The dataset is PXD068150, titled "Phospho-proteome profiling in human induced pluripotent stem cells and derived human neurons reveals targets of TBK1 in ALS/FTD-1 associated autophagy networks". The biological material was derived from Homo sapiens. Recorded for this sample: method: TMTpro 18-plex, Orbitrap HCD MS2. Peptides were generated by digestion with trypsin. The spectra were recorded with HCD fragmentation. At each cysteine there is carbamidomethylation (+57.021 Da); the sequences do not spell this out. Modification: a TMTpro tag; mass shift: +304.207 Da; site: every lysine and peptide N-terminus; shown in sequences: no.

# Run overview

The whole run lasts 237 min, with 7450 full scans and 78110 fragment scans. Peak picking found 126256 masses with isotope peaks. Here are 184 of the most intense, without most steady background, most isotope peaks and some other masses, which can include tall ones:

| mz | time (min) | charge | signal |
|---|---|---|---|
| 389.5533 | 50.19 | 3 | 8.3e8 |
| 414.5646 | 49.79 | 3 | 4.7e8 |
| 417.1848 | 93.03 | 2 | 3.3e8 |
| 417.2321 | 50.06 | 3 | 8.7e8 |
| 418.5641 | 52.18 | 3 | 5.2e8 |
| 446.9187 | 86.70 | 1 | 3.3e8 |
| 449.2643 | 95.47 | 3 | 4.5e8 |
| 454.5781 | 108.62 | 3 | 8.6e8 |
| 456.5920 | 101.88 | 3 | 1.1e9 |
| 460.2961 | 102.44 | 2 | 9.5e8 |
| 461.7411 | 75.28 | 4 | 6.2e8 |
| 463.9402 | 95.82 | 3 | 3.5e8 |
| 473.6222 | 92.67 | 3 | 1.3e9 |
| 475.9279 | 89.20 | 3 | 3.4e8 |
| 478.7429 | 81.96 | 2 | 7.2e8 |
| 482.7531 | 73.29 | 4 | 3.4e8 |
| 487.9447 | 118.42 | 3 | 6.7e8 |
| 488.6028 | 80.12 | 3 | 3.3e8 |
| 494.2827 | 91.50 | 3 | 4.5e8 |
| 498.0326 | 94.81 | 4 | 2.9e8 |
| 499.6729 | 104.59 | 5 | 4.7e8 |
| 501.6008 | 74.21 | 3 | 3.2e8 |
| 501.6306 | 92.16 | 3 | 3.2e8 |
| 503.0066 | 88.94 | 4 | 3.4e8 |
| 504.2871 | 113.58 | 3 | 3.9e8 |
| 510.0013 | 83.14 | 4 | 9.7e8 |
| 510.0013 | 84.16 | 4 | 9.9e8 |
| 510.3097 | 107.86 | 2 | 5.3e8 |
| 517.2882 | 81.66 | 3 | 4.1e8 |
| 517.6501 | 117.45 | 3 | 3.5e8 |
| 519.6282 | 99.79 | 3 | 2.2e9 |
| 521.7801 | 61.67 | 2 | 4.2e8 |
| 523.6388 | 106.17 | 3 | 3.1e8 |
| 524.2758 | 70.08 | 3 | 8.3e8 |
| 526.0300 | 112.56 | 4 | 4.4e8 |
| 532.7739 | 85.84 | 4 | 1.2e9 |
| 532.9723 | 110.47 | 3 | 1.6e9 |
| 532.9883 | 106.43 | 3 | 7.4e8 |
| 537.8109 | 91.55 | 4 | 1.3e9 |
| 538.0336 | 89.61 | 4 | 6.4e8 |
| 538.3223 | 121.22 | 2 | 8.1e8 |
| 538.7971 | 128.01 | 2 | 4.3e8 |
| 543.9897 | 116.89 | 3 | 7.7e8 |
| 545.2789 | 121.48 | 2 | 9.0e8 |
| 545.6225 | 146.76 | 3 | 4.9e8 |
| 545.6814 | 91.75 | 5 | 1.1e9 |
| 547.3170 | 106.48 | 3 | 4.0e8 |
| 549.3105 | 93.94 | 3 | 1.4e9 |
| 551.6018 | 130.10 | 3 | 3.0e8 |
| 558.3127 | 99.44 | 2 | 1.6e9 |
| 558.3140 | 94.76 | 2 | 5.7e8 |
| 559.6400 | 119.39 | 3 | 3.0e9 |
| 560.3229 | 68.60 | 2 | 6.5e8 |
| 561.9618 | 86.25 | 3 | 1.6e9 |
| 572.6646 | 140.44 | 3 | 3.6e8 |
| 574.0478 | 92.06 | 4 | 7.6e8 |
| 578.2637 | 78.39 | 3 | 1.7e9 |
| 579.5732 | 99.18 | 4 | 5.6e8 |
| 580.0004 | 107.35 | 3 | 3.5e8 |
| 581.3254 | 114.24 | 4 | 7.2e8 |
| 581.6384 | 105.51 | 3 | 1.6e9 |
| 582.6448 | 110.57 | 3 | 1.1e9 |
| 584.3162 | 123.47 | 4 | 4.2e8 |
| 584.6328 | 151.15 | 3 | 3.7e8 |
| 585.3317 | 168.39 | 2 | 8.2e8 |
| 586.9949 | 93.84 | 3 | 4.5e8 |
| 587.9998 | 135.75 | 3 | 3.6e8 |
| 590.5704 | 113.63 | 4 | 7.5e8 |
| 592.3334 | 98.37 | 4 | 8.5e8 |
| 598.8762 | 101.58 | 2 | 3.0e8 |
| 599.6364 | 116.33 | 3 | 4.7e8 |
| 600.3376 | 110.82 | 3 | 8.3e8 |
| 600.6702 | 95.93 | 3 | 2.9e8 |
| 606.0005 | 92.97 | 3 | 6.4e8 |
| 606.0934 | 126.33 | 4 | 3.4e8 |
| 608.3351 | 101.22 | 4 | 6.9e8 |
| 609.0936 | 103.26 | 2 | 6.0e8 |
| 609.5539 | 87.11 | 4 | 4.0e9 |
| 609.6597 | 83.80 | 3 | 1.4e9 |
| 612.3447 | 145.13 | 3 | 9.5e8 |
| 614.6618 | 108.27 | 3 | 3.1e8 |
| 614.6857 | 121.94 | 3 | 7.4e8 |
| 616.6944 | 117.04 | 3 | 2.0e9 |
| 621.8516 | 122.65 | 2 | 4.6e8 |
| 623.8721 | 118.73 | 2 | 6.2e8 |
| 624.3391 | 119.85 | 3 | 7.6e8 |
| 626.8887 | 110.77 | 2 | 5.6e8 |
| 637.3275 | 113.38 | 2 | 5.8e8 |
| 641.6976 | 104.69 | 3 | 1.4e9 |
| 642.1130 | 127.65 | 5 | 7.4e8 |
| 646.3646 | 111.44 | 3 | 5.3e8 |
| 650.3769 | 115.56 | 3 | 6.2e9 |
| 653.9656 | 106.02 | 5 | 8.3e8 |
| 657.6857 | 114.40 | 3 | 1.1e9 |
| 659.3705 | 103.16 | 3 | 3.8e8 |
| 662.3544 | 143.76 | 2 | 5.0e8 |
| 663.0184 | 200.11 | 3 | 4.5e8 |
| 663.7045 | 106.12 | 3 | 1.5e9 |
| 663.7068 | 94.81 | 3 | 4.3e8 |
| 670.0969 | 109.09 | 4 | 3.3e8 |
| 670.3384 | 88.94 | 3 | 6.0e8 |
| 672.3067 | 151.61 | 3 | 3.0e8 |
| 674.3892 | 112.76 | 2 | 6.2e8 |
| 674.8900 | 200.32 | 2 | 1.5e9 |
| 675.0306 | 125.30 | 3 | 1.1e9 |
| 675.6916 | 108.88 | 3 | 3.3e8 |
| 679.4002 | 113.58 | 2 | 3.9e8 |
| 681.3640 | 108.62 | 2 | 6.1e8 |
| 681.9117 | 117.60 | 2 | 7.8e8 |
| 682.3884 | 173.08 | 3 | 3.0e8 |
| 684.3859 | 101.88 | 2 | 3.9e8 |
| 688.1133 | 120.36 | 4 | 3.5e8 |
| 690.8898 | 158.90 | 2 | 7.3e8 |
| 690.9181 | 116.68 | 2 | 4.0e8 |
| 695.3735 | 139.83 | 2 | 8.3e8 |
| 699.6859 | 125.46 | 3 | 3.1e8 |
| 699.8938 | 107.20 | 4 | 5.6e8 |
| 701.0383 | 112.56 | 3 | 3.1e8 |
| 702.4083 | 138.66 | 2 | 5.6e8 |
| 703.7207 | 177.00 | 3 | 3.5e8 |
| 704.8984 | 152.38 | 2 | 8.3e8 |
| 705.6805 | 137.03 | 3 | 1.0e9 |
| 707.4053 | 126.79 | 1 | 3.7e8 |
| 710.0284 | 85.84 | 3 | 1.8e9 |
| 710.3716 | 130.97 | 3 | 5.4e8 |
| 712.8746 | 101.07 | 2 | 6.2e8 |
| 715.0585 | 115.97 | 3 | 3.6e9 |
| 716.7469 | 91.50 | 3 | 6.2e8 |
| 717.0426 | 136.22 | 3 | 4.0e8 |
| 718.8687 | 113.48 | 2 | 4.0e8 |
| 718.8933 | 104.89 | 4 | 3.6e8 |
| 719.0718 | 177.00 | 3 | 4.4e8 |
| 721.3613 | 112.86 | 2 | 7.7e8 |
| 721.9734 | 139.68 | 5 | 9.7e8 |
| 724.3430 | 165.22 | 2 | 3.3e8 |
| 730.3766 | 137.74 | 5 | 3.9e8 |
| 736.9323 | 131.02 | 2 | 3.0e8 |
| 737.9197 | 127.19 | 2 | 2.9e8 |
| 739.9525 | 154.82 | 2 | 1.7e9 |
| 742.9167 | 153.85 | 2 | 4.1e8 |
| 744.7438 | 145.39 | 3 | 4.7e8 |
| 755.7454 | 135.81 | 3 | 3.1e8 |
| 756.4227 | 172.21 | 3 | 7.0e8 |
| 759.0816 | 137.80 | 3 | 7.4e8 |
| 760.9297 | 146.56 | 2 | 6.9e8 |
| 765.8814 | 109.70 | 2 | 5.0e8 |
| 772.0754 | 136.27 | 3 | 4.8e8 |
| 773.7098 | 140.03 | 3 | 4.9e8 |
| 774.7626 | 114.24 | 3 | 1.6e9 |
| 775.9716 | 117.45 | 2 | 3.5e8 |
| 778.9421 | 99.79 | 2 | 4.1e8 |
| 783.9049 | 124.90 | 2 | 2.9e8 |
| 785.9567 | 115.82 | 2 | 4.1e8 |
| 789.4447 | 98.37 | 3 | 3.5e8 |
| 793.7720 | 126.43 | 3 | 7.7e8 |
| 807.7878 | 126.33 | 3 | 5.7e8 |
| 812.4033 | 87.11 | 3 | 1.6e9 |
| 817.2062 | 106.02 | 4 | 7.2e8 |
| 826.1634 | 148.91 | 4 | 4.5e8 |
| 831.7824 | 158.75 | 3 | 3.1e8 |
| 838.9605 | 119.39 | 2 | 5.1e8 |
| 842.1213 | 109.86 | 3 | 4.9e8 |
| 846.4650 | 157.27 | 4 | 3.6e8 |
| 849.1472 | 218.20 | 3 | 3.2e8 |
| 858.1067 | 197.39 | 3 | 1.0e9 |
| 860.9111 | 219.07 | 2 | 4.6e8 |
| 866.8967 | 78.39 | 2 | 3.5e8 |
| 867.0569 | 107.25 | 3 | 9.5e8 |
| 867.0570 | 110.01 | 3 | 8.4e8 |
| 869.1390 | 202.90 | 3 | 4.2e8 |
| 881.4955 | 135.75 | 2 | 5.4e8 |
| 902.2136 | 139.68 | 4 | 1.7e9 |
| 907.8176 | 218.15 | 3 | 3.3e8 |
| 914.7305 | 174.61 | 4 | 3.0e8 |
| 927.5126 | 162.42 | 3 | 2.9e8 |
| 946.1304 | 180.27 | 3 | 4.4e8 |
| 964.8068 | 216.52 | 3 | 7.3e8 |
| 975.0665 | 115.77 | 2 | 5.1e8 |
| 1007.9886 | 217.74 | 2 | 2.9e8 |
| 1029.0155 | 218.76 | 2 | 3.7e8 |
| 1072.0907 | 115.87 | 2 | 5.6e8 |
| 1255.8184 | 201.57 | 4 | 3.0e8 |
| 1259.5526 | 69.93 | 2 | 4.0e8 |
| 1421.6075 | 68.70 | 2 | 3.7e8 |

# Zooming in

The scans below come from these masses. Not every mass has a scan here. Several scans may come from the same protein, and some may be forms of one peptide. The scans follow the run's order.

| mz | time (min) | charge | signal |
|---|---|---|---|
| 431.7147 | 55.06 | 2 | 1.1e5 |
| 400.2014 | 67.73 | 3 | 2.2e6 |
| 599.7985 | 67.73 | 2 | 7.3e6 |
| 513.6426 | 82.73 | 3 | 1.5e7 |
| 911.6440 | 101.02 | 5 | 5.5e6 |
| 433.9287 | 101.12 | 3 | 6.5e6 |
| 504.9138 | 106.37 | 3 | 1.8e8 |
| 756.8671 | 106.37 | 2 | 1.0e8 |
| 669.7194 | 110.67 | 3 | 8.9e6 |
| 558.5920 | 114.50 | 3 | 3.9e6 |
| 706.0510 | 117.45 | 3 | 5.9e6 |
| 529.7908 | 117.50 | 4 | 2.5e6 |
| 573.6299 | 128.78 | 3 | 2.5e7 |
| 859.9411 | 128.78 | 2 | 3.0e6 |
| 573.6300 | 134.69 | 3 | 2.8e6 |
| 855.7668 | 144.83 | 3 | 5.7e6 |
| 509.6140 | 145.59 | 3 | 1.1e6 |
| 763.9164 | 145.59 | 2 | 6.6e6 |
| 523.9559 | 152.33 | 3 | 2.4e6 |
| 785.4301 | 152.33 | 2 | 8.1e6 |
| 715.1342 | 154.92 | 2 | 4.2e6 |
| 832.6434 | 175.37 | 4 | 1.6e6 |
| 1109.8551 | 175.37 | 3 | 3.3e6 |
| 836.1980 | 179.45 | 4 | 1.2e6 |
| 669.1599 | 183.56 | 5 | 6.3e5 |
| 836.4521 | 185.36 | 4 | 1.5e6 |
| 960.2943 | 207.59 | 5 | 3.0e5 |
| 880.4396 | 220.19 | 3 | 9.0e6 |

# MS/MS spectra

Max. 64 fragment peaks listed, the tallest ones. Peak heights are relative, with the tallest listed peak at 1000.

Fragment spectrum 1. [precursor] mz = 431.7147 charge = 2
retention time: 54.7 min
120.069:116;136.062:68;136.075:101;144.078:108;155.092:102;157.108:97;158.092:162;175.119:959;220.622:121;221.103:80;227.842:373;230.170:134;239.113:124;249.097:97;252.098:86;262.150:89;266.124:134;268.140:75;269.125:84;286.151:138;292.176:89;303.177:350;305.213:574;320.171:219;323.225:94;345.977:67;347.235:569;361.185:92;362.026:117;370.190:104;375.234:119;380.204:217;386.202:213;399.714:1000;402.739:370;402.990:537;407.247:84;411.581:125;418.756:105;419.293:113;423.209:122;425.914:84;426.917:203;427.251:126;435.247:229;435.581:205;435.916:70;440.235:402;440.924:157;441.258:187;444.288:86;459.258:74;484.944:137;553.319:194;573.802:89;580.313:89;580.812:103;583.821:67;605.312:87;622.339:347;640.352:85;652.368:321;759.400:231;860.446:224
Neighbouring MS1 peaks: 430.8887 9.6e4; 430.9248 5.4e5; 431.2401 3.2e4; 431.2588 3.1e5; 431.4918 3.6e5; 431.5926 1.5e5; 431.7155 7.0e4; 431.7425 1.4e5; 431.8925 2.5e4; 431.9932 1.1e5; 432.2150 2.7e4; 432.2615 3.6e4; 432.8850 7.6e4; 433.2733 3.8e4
Call: unknown

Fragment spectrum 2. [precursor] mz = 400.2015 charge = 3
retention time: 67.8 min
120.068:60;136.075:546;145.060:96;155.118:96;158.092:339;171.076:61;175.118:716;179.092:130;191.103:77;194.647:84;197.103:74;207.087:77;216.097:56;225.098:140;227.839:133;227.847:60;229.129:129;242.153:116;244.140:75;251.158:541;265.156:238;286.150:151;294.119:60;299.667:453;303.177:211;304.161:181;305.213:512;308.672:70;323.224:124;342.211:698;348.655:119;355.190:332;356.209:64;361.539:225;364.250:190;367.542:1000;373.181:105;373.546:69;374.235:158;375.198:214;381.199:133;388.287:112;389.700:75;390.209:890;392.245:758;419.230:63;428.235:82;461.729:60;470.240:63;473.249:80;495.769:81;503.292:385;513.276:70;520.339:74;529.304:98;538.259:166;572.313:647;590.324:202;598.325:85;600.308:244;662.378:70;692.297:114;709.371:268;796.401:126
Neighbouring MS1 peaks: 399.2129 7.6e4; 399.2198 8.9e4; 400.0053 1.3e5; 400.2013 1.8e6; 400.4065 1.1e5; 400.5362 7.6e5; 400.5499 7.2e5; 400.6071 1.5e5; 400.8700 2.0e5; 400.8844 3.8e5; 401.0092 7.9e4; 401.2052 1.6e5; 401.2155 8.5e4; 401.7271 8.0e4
Call: SHS[+79.9663]LSGAR, secure
Source protein: Transmembrane protein 184B (TMEM184B, Q9Y519)
Labelled peaks: 175.118: y1 | 303.177: y3 | 390.209: y4 | 503.292: y5 | 392.245: b1 | 529.304: b2 | 265.156: b2++ | 348.655: b3++ | 158.092: y1-NH3 | 229.129: y2-NH3 | 286.150: y3-NH3 | 373.181: y4-NH3 | 572.313: y6-H3PO4 | 709.371: y7-H3PO4 | 355.190: y7-H3PO4++ | 598.325: b3-H3PO4 | 299.667: b3-H3PO4++ | 356.209: b4-H3PO4++ | 428.235: b6-H3PO4++ | 364.250: a1 | 367.542: p-H3PO4+++ | 145.060: internal SG | 216.097: internal SGA | 305.213: whole tag

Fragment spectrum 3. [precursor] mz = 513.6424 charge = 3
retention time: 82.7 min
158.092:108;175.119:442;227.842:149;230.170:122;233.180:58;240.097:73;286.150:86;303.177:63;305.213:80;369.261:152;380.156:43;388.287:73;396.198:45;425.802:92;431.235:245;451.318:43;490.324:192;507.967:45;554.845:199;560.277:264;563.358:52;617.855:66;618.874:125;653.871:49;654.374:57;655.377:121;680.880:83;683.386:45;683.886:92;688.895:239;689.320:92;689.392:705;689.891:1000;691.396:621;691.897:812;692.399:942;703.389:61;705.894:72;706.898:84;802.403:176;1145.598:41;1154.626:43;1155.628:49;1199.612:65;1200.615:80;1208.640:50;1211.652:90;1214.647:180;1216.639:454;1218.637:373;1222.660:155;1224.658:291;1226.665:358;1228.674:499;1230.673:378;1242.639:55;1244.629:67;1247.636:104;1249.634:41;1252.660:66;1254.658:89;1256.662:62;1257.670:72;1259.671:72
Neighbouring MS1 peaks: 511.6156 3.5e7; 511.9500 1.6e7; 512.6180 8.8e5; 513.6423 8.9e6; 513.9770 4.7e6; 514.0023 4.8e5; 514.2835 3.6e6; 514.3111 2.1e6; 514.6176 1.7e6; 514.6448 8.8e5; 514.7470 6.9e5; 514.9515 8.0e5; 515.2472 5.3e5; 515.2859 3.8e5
Call: KLEEQQR, secure
Source protein: Nucleobindin-1 (NUCB1, Q02818) (or a close relative)
Labelled peaks: 175.119: y1 | 303.177: y2 | 431.235: y3 | 560.277: y4 | 689.320: y5 | 802.403: y6 | 369.261: b1++ | 425.802: b2++ | 490.324: b3++ | 554.845: b4++ | 618.874: b5++ | 158.092: y1-NH3 | 286.150: y2-NH3 | 507.967: p-NH3+++ | 305.213: whole tag

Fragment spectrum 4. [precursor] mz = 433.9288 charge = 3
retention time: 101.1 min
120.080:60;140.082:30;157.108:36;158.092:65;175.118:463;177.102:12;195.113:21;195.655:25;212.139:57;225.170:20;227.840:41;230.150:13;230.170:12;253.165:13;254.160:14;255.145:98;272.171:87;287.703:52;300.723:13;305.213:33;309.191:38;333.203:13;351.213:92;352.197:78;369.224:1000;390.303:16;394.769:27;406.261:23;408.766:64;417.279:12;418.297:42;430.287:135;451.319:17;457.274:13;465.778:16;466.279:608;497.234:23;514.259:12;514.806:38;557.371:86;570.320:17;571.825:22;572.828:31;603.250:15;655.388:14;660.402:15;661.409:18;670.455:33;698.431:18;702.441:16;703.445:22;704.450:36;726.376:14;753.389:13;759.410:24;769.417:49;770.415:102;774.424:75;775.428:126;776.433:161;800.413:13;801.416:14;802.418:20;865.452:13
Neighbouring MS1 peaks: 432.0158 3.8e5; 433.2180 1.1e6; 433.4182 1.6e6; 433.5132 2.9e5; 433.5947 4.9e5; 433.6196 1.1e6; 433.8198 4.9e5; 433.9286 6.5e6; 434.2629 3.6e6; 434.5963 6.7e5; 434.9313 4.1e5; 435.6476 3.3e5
Call: IRIEDPPR, secure
Source protein: Actin-related protein 2 (ACTR2, P61160)
Labelled peaks: 175.118: y1 | 272.171: y2 | 369.224: y3 | 726.376: y6 | 418.297: b1 | 287.703: b2++ | 408.766: b4++ | 466.279: b5++ | 514.806: b6++ | 157.108: y1-H2O | 158.092: y1-NH3 | 254.160: y2-H2O | 255.145: y2-NH3 | 351.213: y3-H2O | 352.197: y3-NH3 | 865.452: y7-NH3 | 557.371: b2-NH3 | 670.455: b3-NH3 | 457.274: b5-H2O++ | 390.303: a1 | 195.113: internal PP | 514.259: internal RIED | 305.213: whole tag

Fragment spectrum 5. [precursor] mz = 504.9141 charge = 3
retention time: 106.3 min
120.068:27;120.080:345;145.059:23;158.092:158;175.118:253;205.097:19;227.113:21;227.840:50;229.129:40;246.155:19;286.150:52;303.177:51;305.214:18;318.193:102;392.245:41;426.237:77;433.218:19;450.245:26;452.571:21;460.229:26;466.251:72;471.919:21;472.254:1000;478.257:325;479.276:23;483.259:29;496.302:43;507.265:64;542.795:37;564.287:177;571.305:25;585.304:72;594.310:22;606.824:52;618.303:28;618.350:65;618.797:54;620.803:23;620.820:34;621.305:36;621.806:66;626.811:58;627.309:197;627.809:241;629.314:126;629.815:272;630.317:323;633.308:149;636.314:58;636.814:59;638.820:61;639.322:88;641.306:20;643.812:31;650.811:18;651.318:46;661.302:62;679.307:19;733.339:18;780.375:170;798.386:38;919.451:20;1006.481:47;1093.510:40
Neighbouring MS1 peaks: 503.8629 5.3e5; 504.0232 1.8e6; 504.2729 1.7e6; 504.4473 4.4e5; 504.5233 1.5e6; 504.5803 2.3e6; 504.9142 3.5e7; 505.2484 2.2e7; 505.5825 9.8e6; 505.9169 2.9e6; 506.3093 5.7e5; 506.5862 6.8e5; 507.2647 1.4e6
Call: SSRFS[+79.9663]GGFGAR, secure
Source protein: ATP-dependent RNA helicase DDX3X (DDX3X, O00571)
Labelled peaks: 175.118: y1 | 246.155: y2 | 303.177: y3 | 450.245: y4 | 507.265: y5 | 564.287: y6 | 392.245: b1 | 479.276: b2 | 318.193: b3++ | 158.092: y1-NH3 | 229.129: y2-NH3 | 286.150: y3-NH3 | 433.218: y4-NH3 | 633.308: y7-H3PO4 | 780.375: y8-H3PO4 | 618.350: b3-NH3 | 426.237: b5-H3PO4++ | 483.259: b7-H3PO4++ | 585.304: b9-H3PO4++ | 620.820: b10-H3PO4++ | 661.302: b10-NH3++ | 472.254: p-H3PO4+++ | 205.097: internal GF | 120.080: imm F | 305.214: whole tag

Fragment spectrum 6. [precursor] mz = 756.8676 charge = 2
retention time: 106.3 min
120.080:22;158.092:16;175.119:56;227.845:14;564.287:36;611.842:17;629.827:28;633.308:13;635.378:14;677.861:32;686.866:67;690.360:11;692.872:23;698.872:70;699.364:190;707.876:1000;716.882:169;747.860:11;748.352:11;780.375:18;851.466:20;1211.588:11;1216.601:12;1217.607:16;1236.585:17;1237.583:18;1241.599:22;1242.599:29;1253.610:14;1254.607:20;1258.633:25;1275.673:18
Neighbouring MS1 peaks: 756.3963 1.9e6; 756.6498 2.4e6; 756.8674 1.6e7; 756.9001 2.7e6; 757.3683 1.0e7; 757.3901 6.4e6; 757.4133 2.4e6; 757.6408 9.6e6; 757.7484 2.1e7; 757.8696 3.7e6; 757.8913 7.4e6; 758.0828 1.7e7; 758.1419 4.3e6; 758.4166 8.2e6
Call: SSRFS[+79.9663]GGFGAR, probable
Source protein: ATP-dependent RNA helicase DDX3X (DDX3X, O00571)
Labelled peaks: 175.119: y1 | 564.287: y6 | 635.378: b3 | 158.092: y1-NH3 | 633.308: y7-H3PO4 | 780.375: y8-H3PO4 | 851.466: b5-H3PO4 | 707.876: p-H3PO4++ | 747.860: p-H2O++ | 748.352: p-NH3++ | 120.080: imm F

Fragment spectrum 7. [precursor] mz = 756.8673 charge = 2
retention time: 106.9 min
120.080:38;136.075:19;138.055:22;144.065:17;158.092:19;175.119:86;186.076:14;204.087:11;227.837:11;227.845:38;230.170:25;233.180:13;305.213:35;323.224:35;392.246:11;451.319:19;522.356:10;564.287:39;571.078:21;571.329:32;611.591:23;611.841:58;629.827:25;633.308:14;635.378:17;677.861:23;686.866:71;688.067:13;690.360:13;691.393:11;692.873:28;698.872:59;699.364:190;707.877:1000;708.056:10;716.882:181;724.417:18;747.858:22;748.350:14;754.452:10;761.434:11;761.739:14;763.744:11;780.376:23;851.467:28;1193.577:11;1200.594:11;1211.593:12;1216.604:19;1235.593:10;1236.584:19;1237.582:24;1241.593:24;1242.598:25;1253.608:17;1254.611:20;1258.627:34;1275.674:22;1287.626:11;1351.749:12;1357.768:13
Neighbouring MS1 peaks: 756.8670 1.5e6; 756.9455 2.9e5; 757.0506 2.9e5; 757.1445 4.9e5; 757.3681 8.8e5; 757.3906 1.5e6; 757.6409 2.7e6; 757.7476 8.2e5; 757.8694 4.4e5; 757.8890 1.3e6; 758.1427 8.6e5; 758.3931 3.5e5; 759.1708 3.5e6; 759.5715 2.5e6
The same neutral mass as scan 5, in a different charge state. The peaks in common include scan 5's b1, y1 and y6.
Call: SSRFS[+79.9663]GGFGAR, secure
Source protein: ATP-dependent RNA helicase DDX3X (DDX3X, O00571)
Labelled peaks: 175.119: y1 | 564.287: y6 | 392.246: b1 | 635.378: b3 | 158.092: y1-NH3 | 633.308: y7-H3PO4 | 780.376: y8-H3PO4 | 851.467: b5-H3PO4 | 707.877: p-H3PO4++ | 747.858: p-H2O++ | 748.350: p-NH3++ | 120.080: imm F | 305.213: whole tag

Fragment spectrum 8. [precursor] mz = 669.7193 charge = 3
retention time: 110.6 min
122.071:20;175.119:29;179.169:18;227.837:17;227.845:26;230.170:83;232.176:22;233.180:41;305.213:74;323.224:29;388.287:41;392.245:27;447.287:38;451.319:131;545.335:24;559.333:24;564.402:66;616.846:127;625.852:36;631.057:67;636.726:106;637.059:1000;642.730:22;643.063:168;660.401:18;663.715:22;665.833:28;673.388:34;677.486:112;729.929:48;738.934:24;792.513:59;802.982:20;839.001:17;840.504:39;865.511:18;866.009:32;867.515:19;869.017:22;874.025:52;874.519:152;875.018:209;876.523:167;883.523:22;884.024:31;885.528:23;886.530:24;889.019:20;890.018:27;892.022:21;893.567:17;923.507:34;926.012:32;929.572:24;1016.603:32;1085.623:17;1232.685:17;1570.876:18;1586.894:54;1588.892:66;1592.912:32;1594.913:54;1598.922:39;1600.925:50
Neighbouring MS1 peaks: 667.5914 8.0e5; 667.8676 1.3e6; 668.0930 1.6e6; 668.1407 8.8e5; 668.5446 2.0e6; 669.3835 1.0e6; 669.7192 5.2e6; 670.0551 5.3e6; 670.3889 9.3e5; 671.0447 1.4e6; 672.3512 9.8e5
Call: SKS[+79.9663]SHDLLK, probable
Source protein: Spliceosome-associated protein CWC27 homolog (CWC27, Q6UX04)
Labelled peaks: 451.319: y1 | 564.402: y2 | 677.486: y3 | 792.513: y4 | 929.572: y5 | 1016.603: y6 | 392.245: b1 | 665.833: b6++ | 1085.623: y7-H3PO4 | 893.567: b3-H3PO4 | 447.287: b3-H3PO4++ | 559.333: b5-H3PO4++ | 1232.685: b6-H3PO4 | 616.846: b6-H3PO4++ | 673.388: b7-H3PO4++ | 729.929: b8-H3PO4++ | 637.059: p-H3PO4+++ | 663.715: p-H2O+++ | 305.213: whole tag

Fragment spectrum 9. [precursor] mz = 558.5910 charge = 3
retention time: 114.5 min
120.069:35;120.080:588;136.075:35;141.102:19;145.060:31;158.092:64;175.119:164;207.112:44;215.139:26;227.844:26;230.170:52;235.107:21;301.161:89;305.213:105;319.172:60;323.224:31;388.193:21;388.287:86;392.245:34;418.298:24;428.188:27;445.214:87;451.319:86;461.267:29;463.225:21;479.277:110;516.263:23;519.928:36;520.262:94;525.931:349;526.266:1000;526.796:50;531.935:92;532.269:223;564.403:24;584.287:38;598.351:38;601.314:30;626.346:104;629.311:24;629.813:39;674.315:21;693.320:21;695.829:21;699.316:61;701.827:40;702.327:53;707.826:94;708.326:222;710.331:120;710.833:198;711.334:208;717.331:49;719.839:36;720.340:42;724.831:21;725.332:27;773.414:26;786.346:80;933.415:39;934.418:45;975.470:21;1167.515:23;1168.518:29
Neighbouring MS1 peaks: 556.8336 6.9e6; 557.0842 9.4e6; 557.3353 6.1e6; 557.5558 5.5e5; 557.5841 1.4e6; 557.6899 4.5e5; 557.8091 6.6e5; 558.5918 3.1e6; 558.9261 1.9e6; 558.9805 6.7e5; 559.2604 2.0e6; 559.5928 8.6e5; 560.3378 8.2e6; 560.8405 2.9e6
Call: SSFFSDRGS[+79.9663]GSR, probable
Source protein: ATP-dependent RNA helicase DDX3X (DDX3X, O00571)
Labelled peaks: 175.119: y1 | 319.172: y3 | 392.245: b1 | 479.277: b2 | 626.346: b3 | 773.414: b4 | 975.470: b6 | 158.092: y1-NH3 | 301.161: y3-H2O | 388.193: y4-H3PO4 | 445.214: y5-H3PO4 | 601.314: y6-H3PO4 | 461.267: b2-H2O | 629.311: b9-H3PO4++ | 598.351: a3 | 525.931: p-H3PO4+++ | 120.080: imm F | 305.213: whole tag

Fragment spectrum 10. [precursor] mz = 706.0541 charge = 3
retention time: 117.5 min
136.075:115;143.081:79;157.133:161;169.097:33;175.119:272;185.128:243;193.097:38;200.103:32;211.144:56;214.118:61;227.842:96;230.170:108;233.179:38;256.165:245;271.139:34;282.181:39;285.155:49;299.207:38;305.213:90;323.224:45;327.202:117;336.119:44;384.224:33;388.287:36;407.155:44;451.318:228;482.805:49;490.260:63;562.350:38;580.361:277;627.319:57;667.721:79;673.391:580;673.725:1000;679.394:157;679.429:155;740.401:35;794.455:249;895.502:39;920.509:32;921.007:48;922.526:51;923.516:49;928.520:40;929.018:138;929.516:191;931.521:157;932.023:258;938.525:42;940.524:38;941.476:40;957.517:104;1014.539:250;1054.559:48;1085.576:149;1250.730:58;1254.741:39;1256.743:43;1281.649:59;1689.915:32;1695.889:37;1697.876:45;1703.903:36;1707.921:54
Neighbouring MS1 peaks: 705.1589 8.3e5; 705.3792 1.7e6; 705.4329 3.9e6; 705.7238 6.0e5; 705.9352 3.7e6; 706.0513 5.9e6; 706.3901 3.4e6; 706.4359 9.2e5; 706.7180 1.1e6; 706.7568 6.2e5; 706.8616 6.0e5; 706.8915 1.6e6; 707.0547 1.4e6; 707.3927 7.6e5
Call: KSAS[+79.9663]LSNLHSLDR, favoured or KS[+79.9663]ASLSNLHSLDR, outside chance
The site of the modification is ambiguous.
Source protein: Protein chibby homolog 1 (CBY1, Q9Y3M2)
Labelled peaks (best match): 175.119: y1 | 490.260: y4 | 627.319: y5 | 740.401: y6 | 941.476: y8 | 1054.559: y9 | 1281.649: y12-H3PO4 | 482.805: b4-H3PO4++ | 1695.889: b10-H2O | 922.526: b12-H3PO4++ | 673.391: p-H3PO4+++ | 305.213: whole tag | 673.725: p-H3PO4+++ isotope

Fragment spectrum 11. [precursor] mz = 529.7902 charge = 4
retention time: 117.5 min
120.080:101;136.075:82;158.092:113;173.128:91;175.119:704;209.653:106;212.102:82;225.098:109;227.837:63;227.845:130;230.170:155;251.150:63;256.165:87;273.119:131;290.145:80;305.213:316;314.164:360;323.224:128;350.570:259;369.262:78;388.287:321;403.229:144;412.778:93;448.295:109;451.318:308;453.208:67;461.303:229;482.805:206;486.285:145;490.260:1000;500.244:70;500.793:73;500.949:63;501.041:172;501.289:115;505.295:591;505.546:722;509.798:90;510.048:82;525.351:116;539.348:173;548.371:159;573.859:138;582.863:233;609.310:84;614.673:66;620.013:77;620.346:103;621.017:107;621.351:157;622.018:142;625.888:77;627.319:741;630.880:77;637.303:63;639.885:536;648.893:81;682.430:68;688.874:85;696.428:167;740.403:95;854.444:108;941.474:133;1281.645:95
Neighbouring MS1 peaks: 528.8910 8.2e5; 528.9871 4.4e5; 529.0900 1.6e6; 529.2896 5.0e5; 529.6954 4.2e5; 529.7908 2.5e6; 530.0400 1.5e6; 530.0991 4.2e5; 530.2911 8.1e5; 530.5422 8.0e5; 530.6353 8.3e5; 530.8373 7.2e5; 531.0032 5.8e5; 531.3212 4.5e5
Call: KSAS[+79.9663]LSNLHSLDR, secure
Source protein: Protein chibby homolog 1 (CBY1, Q9Y3M2)
Labelled peaks: 175.119: y1 | 290.145: y2 | 403.229: y3 | 490.260: y4 | 627.319: y5 | 314.164: y5++ | 740.403: y6 | 854.444: y7 | 941.474: y8 | 369.262: b1++ | 412.778: b2++ | 448.295: b3++ | 688.874: b7++ | 158.092: y1-NH3 | 273.119: y2-NH3 | 609.310: y5-H2O | 1281.645: y12-H3PO4 | 482.805: b4-H3PO4++ | 539.348: b5-H3PO4++ | 582.863: b6-H3PO4++ | 639.885: b7-H3PO4++ | 696.428: b8-H3PO4++ | 505.295: p-H3PO4++++ | 225.098: internal HS | 251.150: internal LH | 453.208: internal HSLD | 305.213: whole tag | 505.546: p-H3PO4++++ isotope

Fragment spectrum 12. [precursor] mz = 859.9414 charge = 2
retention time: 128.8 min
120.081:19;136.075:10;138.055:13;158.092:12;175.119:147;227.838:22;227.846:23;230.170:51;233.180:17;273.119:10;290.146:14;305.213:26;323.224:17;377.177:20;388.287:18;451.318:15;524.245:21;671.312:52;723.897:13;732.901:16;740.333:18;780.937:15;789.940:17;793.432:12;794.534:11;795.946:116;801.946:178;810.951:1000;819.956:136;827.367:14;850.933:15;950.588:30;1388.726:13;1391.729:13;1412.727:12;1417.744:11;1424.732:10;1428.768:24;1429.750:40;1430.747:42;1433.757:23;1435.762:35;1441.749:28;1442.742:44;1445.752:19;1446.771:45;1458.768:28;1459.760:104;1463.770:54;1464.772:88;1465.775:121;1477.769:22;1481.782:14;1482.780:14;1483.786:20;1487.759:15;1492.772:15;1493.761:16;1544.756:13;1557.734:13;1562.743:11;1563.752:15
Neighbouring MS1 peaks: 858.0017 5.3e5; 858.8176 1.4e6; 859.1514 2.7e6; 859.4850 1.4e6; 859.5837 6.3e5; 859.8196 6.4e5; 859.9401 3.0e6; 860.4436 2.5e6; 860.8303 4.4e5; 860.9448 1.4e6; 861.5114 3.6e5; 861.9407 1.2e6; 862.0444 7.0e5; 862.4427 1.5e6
Call: GKSS[+79.9663]FFSDR, probable or GKS[+79.9663]SFFSDR, outside chance
The site of the modification is ambiguous.
Source protein: ATP-dependent RNA helicase DDX3X (DDX3X, O00571)
Labelled peaks (best match): 175.119: y1 | 290.146: y2 | 377.177: y3 | 524.245: y4 | 671.312: y5 | 794.534: b2 | 1544.756: b8 | 158.092: y1-NH3 | 273.119: y2-NH3 | 740.333: y6-H3PO4 | 827.367: y7-H3PO4 | 950.588: b4-H3PO4 | 1446.771: b8-H3PO4 | 723.897: b8-H3PO4++ | 810.951: p-H3PO4++ | 850.933: p-H2O++ | 120.081: imm F | 305.213: whole tag

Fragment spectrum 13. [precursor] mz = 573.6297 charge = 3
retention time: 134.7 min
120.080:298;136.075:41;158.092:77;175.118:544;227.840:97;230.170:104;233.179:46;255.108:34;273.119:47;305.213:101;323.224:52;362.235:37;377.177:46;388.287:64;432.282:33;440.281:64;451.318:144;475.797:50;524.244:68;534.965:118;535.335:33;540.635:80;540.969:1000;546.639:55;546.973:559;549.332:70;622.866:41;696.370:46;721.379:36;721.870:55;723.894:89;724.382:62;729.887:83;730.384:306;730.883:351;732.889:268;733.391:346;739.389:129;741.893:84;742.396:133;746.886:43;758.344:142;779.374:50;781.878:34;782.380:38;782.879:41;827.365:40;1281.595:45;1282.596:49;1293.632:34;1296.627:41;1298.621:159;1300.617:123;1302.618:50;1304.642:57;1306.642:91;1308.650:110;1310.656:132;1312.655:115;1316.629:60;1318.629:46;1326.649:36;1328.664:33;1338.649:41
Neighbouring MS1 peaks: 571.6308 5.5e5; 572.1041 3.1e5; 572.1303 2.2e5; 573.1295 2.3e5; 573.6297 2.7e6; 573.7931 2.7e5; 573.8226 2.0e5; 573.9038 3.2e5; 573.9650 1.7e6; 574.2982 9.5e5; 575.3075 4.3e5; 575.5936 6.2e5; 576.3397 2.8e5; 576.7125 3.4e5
Same neutral mass as scan 12, in a different charge state, but 6 min later. A modification may sit on another residue here, which would move the fragments between the two sites. Recurring here: scan 12's y1, y3 and y4.
Call: GKS[+79.9663]SFFSDR, secure
Source protein: ATP-dependent RNA helicase DDX3X (DDX3X, O00571)
Labelled peaks: 175.118: y1 | 377.177: y3 | 524.244: y4 | 758.344: y6 | 362.235: b1 | 158.092: y1-NH3 | 273.119: y2-NH3 | 827.365: y7-H3PO4 | 432.282: b3-H3PO4++ | 475.797: b4-H3PO4++ | 549.332: b5-H3PO4++ | 622.866: b6-H3PO4++ | 723.894: b8-H3PO4++ | 540.969: p-H3PO4+++ | 120.080: imm F | 305.213: whole tag

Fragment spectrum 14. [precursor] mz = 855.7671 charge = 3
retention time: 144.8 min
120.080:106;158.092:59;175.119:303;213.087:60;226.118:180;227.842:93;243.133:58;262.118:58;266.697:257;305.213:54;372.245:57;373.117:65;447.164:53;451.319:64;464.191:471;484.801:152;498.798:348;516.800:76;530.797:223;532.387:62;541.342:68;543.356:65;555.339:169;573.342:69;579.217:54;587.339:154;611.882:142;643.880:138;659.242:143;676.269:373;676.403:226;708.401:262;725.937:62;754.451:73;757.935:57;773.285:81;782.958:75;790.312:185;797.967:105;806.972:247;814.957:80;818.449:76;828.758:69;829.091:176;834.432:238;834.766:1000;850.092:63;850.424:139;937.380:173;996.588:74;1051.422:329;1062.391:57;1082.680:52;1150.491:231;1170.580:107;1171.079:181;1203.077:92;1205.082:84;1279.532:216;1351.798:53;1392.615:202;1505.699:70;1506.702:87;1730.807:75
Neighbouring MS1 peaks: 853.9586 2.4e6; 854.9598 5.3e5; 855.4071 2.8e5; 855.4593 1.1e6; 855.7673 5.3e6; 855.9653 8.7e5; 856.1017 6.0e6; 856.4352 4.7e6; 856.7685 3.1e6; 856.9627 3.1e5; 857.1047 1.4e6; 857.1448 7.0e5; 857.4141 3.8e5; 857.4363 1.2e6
Call: RVM[+15.9949]QPQILEVNFNPDCER, secure
Source protein: Tubulin--tyrosine ligase-like protein 12 (TTLL12, Q14166)
Labelled peaks: 175.119: y1 | 464.191: y3 | 579.217: y4 | 676.269: y5 | 790.312: y6 | 937.380: y7 | 1051.422: y8 | 1150.491: y9 | 1279.532: y10 | 1392.615: y11 | 1505.699: y12 | 1730.807: y14 | 530.797: b6++ | 587.339: b7++ | 643.880: b8++ | 708.401: b9++ | 757.935: b10++ | 814.957: b11++ | 158.092: y1-NH3 | 447.164: y3-NH3 | 659.242: y5-NH3 | 773.285: y6-NH3 | 543.356: b2-NH3 | 818.449: b4-NH3 | 996.588: b6-CH4SO | 1351.798: b9-CH4SO | 532.387: a2 | 834.432: p-CH4SO+++ | 850.092: p-NH3+++ | 213.087: internal PD | 226.118: internal QP | 243.133: internal LE | 262.118: internal NF | 373.117: internal PDC | 120.080: imm F | 305.213: whole tag | 850.424: p-NH3+++ isotope | 1506.702: y12 isotope

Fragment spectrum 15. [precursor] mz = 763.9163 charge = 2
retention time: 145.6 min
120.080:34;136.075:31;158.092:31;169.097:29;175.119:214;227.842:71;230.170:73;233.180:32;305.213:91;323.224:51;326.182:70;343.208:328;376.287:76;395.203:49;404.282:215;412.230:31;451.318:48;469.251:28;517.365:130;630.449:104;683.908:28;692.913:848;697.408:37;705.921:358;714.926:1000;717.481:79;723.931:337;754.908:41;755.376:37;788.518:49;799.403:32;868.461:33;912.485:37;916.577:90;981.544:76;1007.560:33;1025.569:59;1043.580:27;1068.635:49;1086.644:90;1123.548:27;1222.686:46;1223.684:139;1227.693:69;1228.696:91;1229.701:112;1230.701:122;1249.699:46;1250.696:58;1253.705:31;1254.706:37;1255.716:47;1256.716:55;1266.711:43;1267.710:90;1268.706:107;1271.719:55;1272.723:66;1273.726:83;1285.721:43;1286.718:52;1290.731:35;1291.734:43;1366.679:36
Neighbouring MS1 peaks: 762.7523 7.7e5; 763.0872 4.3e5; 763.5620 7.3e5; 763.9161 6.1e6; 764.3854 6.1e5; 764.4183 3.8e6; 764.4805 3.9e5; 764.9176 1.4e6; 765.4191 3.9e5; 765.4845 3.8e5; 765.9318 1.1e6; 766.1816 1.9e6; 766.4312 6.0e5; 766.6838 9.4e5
Call: VLLSAQTS[+79.9663]PAR, probable
Source protein: Fas-activated serine/threonine kinase (FASTK, Q14296)
Labelled peaks: 175.119: y1 | 343.208: y3 | 1123.548: y10 | 404.282: b1 | 517.365: b2 | 630.449: b3 | 717.481: b4 | 788.518: b5 | 916.577: b6 | 158.092: y1-NH3 | 326.182: y3-NH3 | 412.230: y4-H3PO4 | 799.403: y8-H3PO4 | 912.485: y9-H3PO4 | 1025.569: y10-H3PO4 | 1086.644: b8-H3PO4 | 376.287: a1 | 714.926: p-H3PO4++ | 754.908: p-H2O++ | 169.097: internal PA | 305.213: whole tag

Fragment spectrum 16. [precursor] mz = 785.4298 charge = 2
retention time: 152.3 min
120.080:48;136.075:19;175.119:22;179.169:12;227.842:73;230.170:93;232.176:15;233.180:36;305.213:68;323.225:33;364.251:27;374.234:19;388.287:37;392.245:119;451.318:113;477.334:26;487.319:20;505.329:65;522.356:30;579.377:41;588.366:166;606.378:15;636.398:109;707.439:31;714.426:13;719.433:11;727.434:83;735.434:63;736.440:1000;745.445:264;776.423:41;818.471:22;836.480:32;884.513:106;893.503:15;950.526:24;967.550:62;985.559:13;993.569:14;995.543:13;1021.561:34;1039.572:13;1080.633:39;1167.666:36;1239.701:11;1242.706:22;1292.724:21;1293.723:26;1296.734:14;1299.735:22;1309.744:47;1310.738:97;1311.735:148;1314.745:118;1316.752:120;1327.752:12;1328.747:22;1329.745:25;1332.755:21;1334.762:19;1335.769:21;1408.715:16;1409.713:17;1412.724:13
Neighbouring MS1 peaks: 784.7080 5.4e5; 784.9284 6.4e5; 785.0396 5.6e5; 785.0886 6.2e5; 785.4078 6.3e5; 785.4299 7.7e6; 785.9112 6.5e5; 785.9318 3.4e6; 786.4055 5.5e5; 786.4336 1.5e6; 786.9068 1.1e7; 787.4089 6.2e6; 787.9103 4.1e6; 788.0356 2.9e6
Call: SLT[+79.9663]FTGGAK, probable or SLTFT[+79.9663]GGAK, outside chance
The site of the modification is ambiguous.
Source protein: Ras association domain-containing protein 8 (RASSF8, Q8NHQ8)
Labelled peaks (best match): 451.318: y1 | 522.356: y2 | 579.377: y3 | 636.398: y4 | 884.513: y6 | 392.245: b1 | 505.329: b2 | 719.433: y5-H2O | 967.550: y7-H3PO4 | 1080.633: y8-H3PO4 | 487.319: b2-H2O | 588.366: b3-H3PO4 | 735.434: b4-H3PO4 | 836.480: b5-H3PO4 | 893.503: b6-H3PO4 | 950.526: b7-H3PO4 | 1021.561: b8-H3PO4 | 364.251: a1 | 477.334: a2 | 736.440: p-H3PO4++ | 776.423: p-H2O++ | 120.080: imm F | 305.213: whole tag

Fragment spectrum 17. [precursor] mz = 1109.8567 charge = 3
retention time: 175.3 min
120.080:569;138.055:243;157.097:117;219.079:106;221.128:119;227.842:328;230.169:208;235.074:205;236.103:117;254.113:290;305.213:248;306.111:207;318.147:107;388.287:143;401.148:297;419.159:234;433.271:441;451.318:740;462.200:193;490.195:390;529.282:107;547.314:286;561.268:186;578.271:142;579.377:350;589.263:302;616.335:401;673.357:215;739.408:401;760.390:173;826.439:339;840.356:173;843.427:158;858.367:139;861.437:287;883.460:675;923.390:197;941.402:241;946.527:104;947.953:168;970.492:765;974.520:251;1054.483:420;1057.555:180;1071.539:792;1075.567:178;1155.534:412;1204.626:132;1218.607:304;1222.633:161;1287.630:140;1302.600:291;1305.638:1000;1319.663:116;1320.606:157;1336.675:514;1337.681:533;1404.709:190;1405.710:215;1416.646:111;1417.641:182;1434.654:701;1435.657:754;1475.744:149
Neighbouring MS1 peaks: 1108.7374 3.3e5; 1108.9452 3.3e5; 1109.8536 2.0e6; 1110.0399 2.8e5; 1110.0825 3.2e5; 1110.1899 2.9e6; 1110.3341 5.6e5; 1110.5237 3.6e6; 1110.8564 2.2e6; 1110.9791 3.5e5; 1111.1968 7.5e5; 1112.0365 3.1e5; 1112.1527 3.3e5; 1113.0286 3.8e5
Call: QNS[+79.9663]GSTLTFNPSSM[+15.9949]AVSFTSGSCQK, secure
Source protein: Dynamin-binding protein (DNMBP, Q6XZF7)
Labelled peaks: 451.318: y1 | 579.377: y2 | 739.408: y3 | 826.439: y4 | 883.460: y5 | 970.492: y6 | 1071.539: y7 | 1218.607: y8 | 1305.638: y9 | 1404.709: y10 | 1475.744: y11 | 433.271: b1 | 547.314: b2 | 858.367: b5 | 1320.606: b9 | 1434.654: b10 | 1287.630: y9-H2O | 616.335: b3-H3PO4 | 673.357: b4-H3PO4 | 760.390: b5-H3PO4 | 840.356: b5-H2O | 861.437: b6-H3PO4 | 941.402: b6-H2O | 974.520: b7-H3PO4 | 1054.483: b7-H2O | 1075.567: b8-H3PO4 | 1155.534: b8-H2O | 1222.633: b9-H3PO4 | 1302.600: b9-H2O | 1336.675: b10-H3PO4 | 1416.646: b10-H2O | 219.079: internal M[+15.9949]A | 235.074: internal SM[+15.9949] | 306.111: internal SM[+15.9949]A | 318.147: internal M[+15.9949]AV | 419.159: internal PSSM[+15.9949] | 490.195: internal PSSM[+15.9949]A | 589.263: internal PSSM[+15.9949]AV | 120.080: imm F | 305.213: whole tag | 1337.681: b10-H3PO4 isotope | 1405.710: y10 isotope | 1417.641: b10-H2O isotope | 1435.657: b10 isotope

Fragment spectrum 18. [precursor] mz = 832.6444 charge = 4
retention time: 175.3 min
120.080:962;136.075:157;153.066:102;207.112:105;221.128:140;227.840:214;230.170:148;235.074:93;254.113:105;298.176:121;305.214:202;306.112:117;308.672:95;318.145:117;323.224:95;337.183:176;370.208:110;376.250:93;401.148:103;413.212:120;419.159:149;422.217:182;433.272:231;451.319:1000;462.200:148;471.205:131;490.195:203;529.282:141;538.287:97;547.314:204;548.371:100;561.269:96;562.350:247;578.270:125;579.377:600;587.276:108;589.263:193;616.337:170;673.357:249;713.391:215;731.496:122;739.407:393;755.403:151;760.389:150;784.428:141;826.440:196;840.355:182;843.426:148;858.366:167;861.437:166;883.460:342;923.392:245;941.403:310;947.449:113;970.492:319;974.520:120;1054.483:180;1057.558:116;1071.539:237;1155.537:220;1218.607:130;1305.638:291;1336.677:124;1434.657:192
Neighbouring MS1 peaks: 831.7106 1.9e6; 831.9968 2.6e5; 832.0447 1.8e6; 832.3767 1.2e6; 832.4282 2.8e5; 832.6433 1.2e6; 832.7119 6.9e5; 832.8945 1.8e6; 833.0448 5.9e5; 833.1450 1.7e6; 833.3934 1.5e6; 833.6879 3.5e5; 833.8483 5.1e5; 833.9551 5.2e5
The same neutral mass as scan 17, in a different charge state and at about the same time. Shared peaks include scan 17's y2, y3, y4, y5, y6, y7, y8 and y9.
Call: QNS[+79.9663]GSTLTFNPSSM[+15.9949]AVSFTSGSCQK, secure
Source protein: Dynamin-binding protein (DNMBP, Q6XZF7)
Labelled peaks: 451.319: y1 | 579.377: y2 | 739.407: y3 | 370.208: y3++ | 826.440: y4 | 883.460: y5 | 970.492: y6 | 1071.539: y7 | 1218.607: y8 | 1305.638: y9 | 947.449: y15++ | 433.272: b1 | 547.314: b2 | 858.366: b5 | 1434.657: b10 | 562.350: y2-NH3 | 616.337: b3-H3PO4 | 673.357: b4-H3PO4 | 760.389: b5-H3PO4 | 840.355: b5-H2O | 861.437: b6-H3PO4 | 941.403: b6-H2O | 974.520: b7-H3PO4 | 1054.483: b7-H2O | 1155.537: b8-H2O | 1336.677: b10-H3PO4 | 235.074: internal SM[+15.9949] | 306.112: internal SM[+15.9949]A | 318.145: internal M[+15.9949]AV | 419.159: internal PSSM[+15.9949] | 490.195: internal PSSM[+15.9949]A | 589.263: internal PSSM[+15.9949]AV | 120.080: imm F | 305.214: whole tag

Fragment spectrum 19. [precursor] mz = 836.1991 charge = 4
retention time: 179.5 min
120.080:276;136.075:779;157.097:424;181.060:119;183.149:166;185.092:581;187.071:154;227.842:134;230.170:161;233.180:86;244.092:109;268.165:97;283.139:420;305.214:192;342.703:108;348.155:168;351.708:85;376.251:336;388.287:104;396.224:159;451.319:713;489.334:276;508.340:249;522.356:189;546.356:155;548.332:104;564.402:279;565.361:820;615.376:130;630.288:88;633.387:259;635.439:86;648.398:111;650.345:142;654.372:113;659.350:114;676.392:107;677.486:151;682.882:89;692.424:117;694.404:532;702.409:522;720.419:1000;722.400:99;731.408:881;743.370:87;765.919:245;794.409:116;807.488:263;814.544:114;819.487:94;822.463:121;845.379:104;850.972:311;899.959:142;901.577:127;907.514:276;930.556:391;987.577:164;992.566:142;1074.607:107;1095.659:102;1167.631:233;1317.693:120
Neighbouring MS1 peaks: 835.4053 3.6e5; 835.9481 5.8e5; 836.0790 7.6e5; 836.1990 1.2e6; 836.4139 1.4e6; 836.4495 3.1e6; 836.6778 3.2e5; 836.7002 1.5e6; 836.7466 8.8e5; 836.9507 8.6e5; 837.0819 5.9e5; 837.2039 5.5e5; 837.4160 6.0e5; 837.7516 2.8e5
Call: AIGSSPLGSGEGLLGLS[+79.9663]PGPN[+0.9840]GHSHLLK, probable
Source protein: Isoform 2 of Ribonucleoprotein PTB-binding 1 (RAVER1, Q8IY67-2) (or a close relative)
Labelled peaks: 451.319: y1 | 564.402: y2 | 677.486: y3 | 814.544: y4 | 901.577: y5 | 1095.659: y7 | 548.332: y7++ | 654.372: y9++ | 682.882: y10++ | 731.408: y11++ | 899.959: y14++ | 376.251: b1 | 489.334: b2 | 546.356: b3 | 633.387: b4 | 720.419: b5 | 930.556: b7 | 987.577: b8 | 1074.607: b9 | 1317.693: b12 | 722.400: y11-H2O++ | 765.919: y12-H3PO4++ | 822.463: y13-H3PO4++ | 850.972: y14-H3PO4++ | 907.514: y15-H3PO4++ | 992.566: y17-H3PO4++ | 615.376: b4-H2O | 702.409: b5-H2O | 692.424: a5 | 157.097: internal SP-CO | 185.092: internal SP | 187.071: internal GE | 244.092: internal GEG | 268.165: internal PLG | 305.214: whole tag

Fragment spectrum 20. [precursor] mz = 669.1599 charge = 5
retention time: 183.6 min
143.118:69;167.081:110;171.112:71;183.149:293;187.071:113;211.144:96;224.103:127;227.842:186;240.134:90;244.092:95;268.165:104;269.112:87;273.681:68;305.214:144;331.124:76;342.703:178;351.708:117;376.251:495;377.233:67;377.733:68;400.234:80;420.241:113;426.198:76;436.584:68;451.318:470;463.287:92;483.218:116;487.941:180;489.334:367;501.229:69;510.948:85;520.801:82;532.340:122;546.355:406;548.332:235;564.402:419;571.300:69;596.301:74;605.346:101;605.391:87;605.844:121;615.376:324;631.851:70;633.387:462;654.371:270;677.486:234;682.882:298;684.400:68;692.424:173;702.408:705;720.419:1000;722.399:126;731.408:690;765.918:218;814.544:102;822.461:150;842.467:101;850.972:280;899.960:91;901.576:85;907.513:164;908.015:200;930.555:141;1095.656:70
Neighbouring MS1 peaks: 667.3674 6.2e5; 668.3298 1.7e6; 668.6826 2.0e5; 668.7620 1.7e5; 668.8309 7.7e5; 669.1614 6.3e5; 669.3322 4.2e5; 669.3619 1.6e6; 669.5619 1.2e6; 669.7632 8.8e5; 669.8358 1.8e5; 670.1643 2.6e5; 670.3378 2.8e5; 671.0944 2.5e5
Same neutral mass as scan 19, at another charge, but 4 min later. A modification may sit on another residue here, which would move the fragments between the two sites. Recurring here: that scan's y3, y4, y5, y7, y7++, y9++, y10++ and y11++.
Call: AIGSSPLGS[+79.9663]GEGLLGLSPGPN[+0.9840]GHSHLLK, probable
Source protein: Isoform 2 of Ribonucleoprotein PTB-binding 1 (RAVER1, Q8IY67-2) (or a close relative)
Labelled peaks: 451.318: y1 | 564.402: y2 | 677.486: y3 | 814.544: y4 | 901.576: y5 | 1095.656: y7 | 548.332: y7++ | 605.844: y8++ | 654.371: y9++ | 436.584: y9+++ | 682.882: y10++ | 731.408: y11++ | 487.941: y11+++ | 376.251: b1 | 489.334: b2 | 546.355: b3 | 633.387: b4 | 720.419: b5 | 930.555: b7 | 722.399: y11-H2O++ | 765.918: y12-H2O++ | 822.461: y13-H2O++ | 850.972: y14-H2O++ | 907.513: y15-H2O++ | 615.376: b4-H2O | 702.408: b5-H2O | 605.391: a4 | 692.424: a5 | 143.118: internal IG-CO | 171.112: internal IG | 183.149: internal PL-CO | 187.071: internal GE | 211.144: internal PL | 244.092: internal GEG | 268.165: internal PLG | 305.214: whole tag | 908.015: y15-H2O++ isotope

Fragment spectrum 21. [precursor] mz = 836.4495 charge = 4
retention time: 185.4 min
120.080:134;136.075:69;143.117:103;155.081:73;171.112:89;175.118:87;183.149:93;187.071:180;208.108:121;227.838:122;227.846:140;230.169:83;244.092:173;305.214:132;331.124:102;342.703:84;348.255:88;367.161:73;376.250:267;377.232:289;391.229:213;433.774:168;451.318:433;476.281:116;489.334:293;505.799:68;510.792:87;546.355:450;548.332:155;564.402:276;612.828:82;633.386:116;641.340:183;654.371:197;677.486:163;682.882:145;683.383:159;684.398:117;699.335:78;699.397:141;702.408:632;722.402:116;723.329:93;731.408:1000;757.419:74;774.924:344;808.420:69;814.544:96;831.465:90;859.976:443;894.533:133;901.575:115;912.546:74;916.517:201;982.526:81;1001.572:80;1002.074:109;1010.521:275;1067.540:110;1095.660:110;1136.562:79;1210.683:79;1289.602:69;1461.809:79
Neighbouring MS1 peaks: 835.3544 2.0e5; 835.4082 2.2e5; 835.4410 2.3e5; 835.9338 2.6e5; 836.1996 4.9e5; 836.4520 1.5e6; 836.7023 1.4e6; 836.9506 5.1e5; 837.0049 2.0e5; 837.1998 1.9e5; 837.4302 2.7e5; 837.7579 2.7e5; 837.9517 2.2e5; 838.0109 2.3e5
Call: AIGSS[+79.9663]PLGSGEGLLGLSPGPN[+0.9840]GHSHLLK via the M+1 peak, probable
Source protein: Isoform 2 of Ribonucleoprotein PTB-binding 1 (RAVER1, Q8IY67-2) (or a close relative)
Labelled peaks: 451.318: y1 | 564.402: y2 | 677.486: y3 | 814.544: y4 | 901.575: y5 | 1095.660: y7 | 548.332: y7++ | 1210.683: y8 | 654.371: y9++ | 682.882: y10++ | 1461.809: y11 | 731.408: y11++ | 774.924: y12++ | 831.465: y13++ | 859.976: y14++ | 916.517: y15++ | 1001.572: y17++ | 376.250: b1 | 489.334: b2 | 546.355: b3 | 633.386: b4 | 1010.521: b7 | 1067.540: b8 | 722.402: y11-H2O++ | 702.408: b5-H3PO4 | 912.546: b7-H3PO4 | 1136.562: b9-H2O | 348.255: a1 | 982.526: a7 | 143.117: internal IG-CO | 155.081: internal PG | 171.112: internal IG | 187.071: internal GE | 244.092: internal GEG | 331.124: internal GSGE | 367.161: internal PGPN[+0.9840] | 305.214: whole tag | 683.383: y10++ isotope | 1002.074: y17++ isotope

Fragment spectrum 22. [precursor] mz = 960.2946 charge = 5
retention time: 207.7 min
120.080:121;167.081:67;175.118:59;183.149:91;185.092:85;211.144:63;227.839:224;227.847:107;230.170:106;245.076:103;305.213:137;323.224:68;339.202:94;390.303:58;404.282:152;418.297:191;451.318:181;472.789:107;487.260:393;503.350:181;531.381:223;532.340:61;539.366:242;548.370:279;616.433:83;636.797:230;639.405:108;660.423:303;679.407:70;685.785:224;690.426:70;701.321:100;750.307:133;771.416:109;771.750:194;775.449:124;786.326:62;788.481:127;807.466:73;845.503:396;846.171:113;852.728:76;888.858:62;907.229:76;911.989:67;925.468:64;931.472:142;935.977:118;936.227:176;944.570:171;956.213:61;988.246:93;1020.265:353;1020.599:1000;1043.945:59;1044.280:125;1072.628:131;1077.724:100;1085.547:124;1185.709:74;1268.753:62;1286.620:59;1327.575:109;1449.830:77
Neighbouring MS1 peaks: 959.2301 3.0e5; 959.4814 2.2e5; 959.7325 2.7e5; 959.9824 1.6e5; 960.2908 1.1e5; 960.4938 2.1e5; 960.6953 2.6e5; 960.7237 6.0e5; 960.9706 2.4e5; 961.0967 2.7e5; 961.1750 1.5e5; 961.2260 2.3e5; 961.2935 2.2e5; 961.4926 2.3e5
Call: LLEDS[+79.9663]DS[+79.9663]EDEAAPSPLQPALRPNPTAILDEAPKPK, uncertain or LLEDS[+79.9663]DSEDEAAPS[+79.9663]PLQPALRPNPTAILDEAPKPK, outside chance or LLEDSDS[+79.9663]EDEAAPS[+79.9663]PLQPALRPNPTAILDEAPKPK, outside chance
The site of the modification is ambiguous.
Source protein: Splicing factor YJU2 (YJU2, Q9BW85)
Labelled peaks (best match): 451.318: y1 | 548.370: y2 | 1077.724: y4 | 539.366: y4++ | 639.405: y6++ | 944.570: y12++ | 1268.753: y18++ | 846.171: y18+++ | 888.858: y19+++ | 1020.265: y23+++ | 1043.945: y24+++ | 418.297: b1 | 531.381: b2 | 660.423: b3 | 775.449: b4 | 390.303: a1 | 339.202: internal PLQ | 305.213: whole tag | 1020.599: y23+++ isotope | 1044.280: y24+++ isotope

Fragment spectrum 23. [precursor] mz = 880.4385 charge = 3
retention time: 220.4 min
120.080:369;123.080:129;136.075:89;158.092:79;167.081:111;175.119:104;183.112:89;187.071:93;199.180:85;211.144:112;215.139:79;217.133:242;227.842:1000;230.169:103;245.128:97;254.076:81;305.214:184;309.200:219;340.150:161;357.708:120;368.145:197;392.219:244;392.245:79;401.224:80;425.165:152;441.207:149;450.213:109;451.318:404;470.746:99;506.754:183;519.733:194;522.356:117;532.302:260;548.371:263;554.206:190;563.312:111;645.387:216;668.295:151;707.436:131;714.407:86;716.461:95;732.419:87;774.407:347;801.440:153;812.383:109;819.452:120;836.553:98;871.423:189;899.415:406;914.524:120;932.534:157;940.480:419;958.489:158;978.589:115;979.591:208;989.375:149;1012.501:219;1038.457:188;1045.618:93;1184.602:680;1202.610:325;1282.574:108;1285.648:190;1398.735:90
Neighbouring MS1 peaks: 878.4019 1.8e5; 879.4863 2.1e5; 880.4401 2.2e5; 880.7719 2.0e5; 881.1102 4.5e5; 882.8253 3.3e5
Call: SAS[+79.9663]LSSLLITPFPS[+79.9663]PNSSLTR, probable
Source protein: Folliculin-interacting protein 1 (FNIP1, Q8TF40)
Labelled peaks: 175.119: y1 | 563.312: y5 | 774.407: y7 | 1038.457: y9 | 519.733: y9++ | 1282.574: y11 | 392.245: b1 | 158.092: y1-NH3 | 940.480: y9-H3PO4 | 470.746: y9-H3PO4++ | 1184.602: y11-H3PO4 | 1285.648: y12-H3PO4 | 1398.735: y13-H3PO4 | 532.302: b3-H3PO4 | 645.387: b4-H3PO4 | 732.419: b5-H3PO4 | 812.383: b5-H2O | 819.452: b6-H3PO4 | 899.415: b6-H2O | 932.534: b7-H3PO4 | 1012.501: b7-H2O | 1045.618: b8-H3PO4 | 215.139: internal IT | 217.133: internal PF-CO | 245.128: internal PF | 120.080: imm F | 305.214: whole tag

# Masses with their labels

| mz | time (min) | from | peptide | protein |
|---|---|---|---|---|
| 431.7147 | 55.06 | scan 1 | unknown | - |
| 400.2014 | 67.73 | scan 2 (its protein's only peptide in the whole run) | SHS[+79.9663]LSGAR | TMEM184B (rests on one peptide) |
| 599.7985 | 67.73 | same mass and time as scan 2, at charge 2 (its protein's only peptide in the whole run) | SHS[+79.9663]LSGAR | TMEM184B (rests on one peptide) |
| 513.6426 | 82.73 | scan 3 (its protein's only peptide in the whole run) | KLEEQQR | NUCB1 (or a close relative) (rests on one peptide) |
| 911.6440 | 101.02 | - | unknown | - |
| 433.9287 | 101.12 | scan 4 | IRIEDPPR | ACTR2 |
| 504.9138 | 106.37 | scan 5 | SSRFS[+79.9663]GGFGAR | DDX3X |
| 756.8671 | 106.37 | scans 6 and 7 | SSRFS[+79.9663]GGFGAR | DDX3X |
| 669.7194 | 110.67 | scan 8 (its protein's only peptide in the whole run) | SKS[+79.9663]SHDLLK | CWC27 (rests on one peptide) |
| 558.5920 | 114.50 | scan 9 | SSFFSDRGS[+79.9663]GSR | DDX3X |
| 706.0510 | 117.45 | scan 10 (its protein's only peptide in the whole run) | KSAS[+79.9663]LSNLHSLDR (site uncertain) | CBY1 (rests on one peptide) |
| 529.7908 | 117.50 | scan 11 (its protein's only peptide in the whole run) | KSAS[+79.9663]LSNLHSLDR | CBY1 (rests on one peptide) |
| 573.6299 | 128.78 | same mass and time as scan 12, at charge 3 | GKSS[+79.9663]FFSDR (site uncertain) | DDX3X |
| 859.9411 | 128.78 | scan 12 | GKSS[+79.9663]FFSDR (site uncertain) | DDX3X |
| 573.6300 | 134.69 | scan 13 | GKS[+79.9663]SFFSDR | DDX3X |
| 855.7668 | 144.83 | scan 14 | RVM[+15.9949]QPQILEVNFNPDCER | TTLL12 |
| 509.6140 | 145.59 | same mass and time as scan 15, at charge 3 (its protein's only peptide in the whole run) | VLLSAQTS[+79.9663]PAR | FASTK (rests on one peptide) |
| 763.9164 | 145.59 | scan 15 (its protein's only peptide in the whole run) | VLLSAQTS[+79.9663]PAR | FASTK (rests on one peptide) |
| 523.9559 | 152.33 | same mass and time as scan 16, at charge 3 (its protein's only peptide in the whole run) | SLT[+79.9663]FTGGAK (site uncertain) | RASSF8 (rests on one peptide) |
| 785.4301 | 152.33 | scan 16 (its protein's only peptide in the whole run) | SLT[+79.9663]FTGGAK (site uncertain) | RASSF8 (rests on one peptide) |
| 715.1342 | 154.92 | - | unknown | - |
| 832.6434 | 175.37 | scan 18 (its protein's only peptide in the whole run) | QNS[+79.9663]GSTLTFNPSSM[+15.9949]AVSFTSGSCQK | DNMBP (rests on one peptide) |
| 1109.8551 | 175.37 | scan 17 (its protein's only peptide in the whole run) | QNS[+79.9663]GSTLTFNPSSM[+15.9949]AVSFTSGSCQK | DNMBP (rests on one peptide) |
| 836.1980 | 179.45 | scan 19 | AIGSSPLGSGEGLLGLS[+79.9663]PGPN[+0.9840]GHSHLLK | RAVER1 (or a close relative) |
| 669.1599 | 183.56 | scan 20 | AIGSSPLGS[+79.9663]GEGLLGLSPGPN[+0.9840]GHSHLLK | RAVER1 (or a close relative) |
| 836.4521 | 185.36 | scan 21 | AIGSS[+79.9663]PLGSGEGLLGLSPGPN[+0.9840]GHSHLLK via the M+1 peak | RAVER1 (or a close relative) |
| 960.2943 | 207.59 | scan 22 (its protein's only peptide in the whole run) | LLEDS[+79.9663]DS[+79.9663]EDEAAPSPLQPALRPNPTAILDEAPKPK (site uncertain) | YJU2 (rests on one peptide) |
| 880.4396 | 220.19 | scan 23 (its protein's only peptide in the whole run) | SAS[+79.9663]LSSLLITPFPS[+79.9663]PNSSLTR | FNIP1 (rests on one peptide) |

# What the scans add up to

- Scans 5, 6, 7, 9, 12 and 13: 3 peptides of ATP-dependent RNA helicase DDX3X (DDX3X, O00571). These scans cover residues 80-93 and 590-600 of its 662 residues.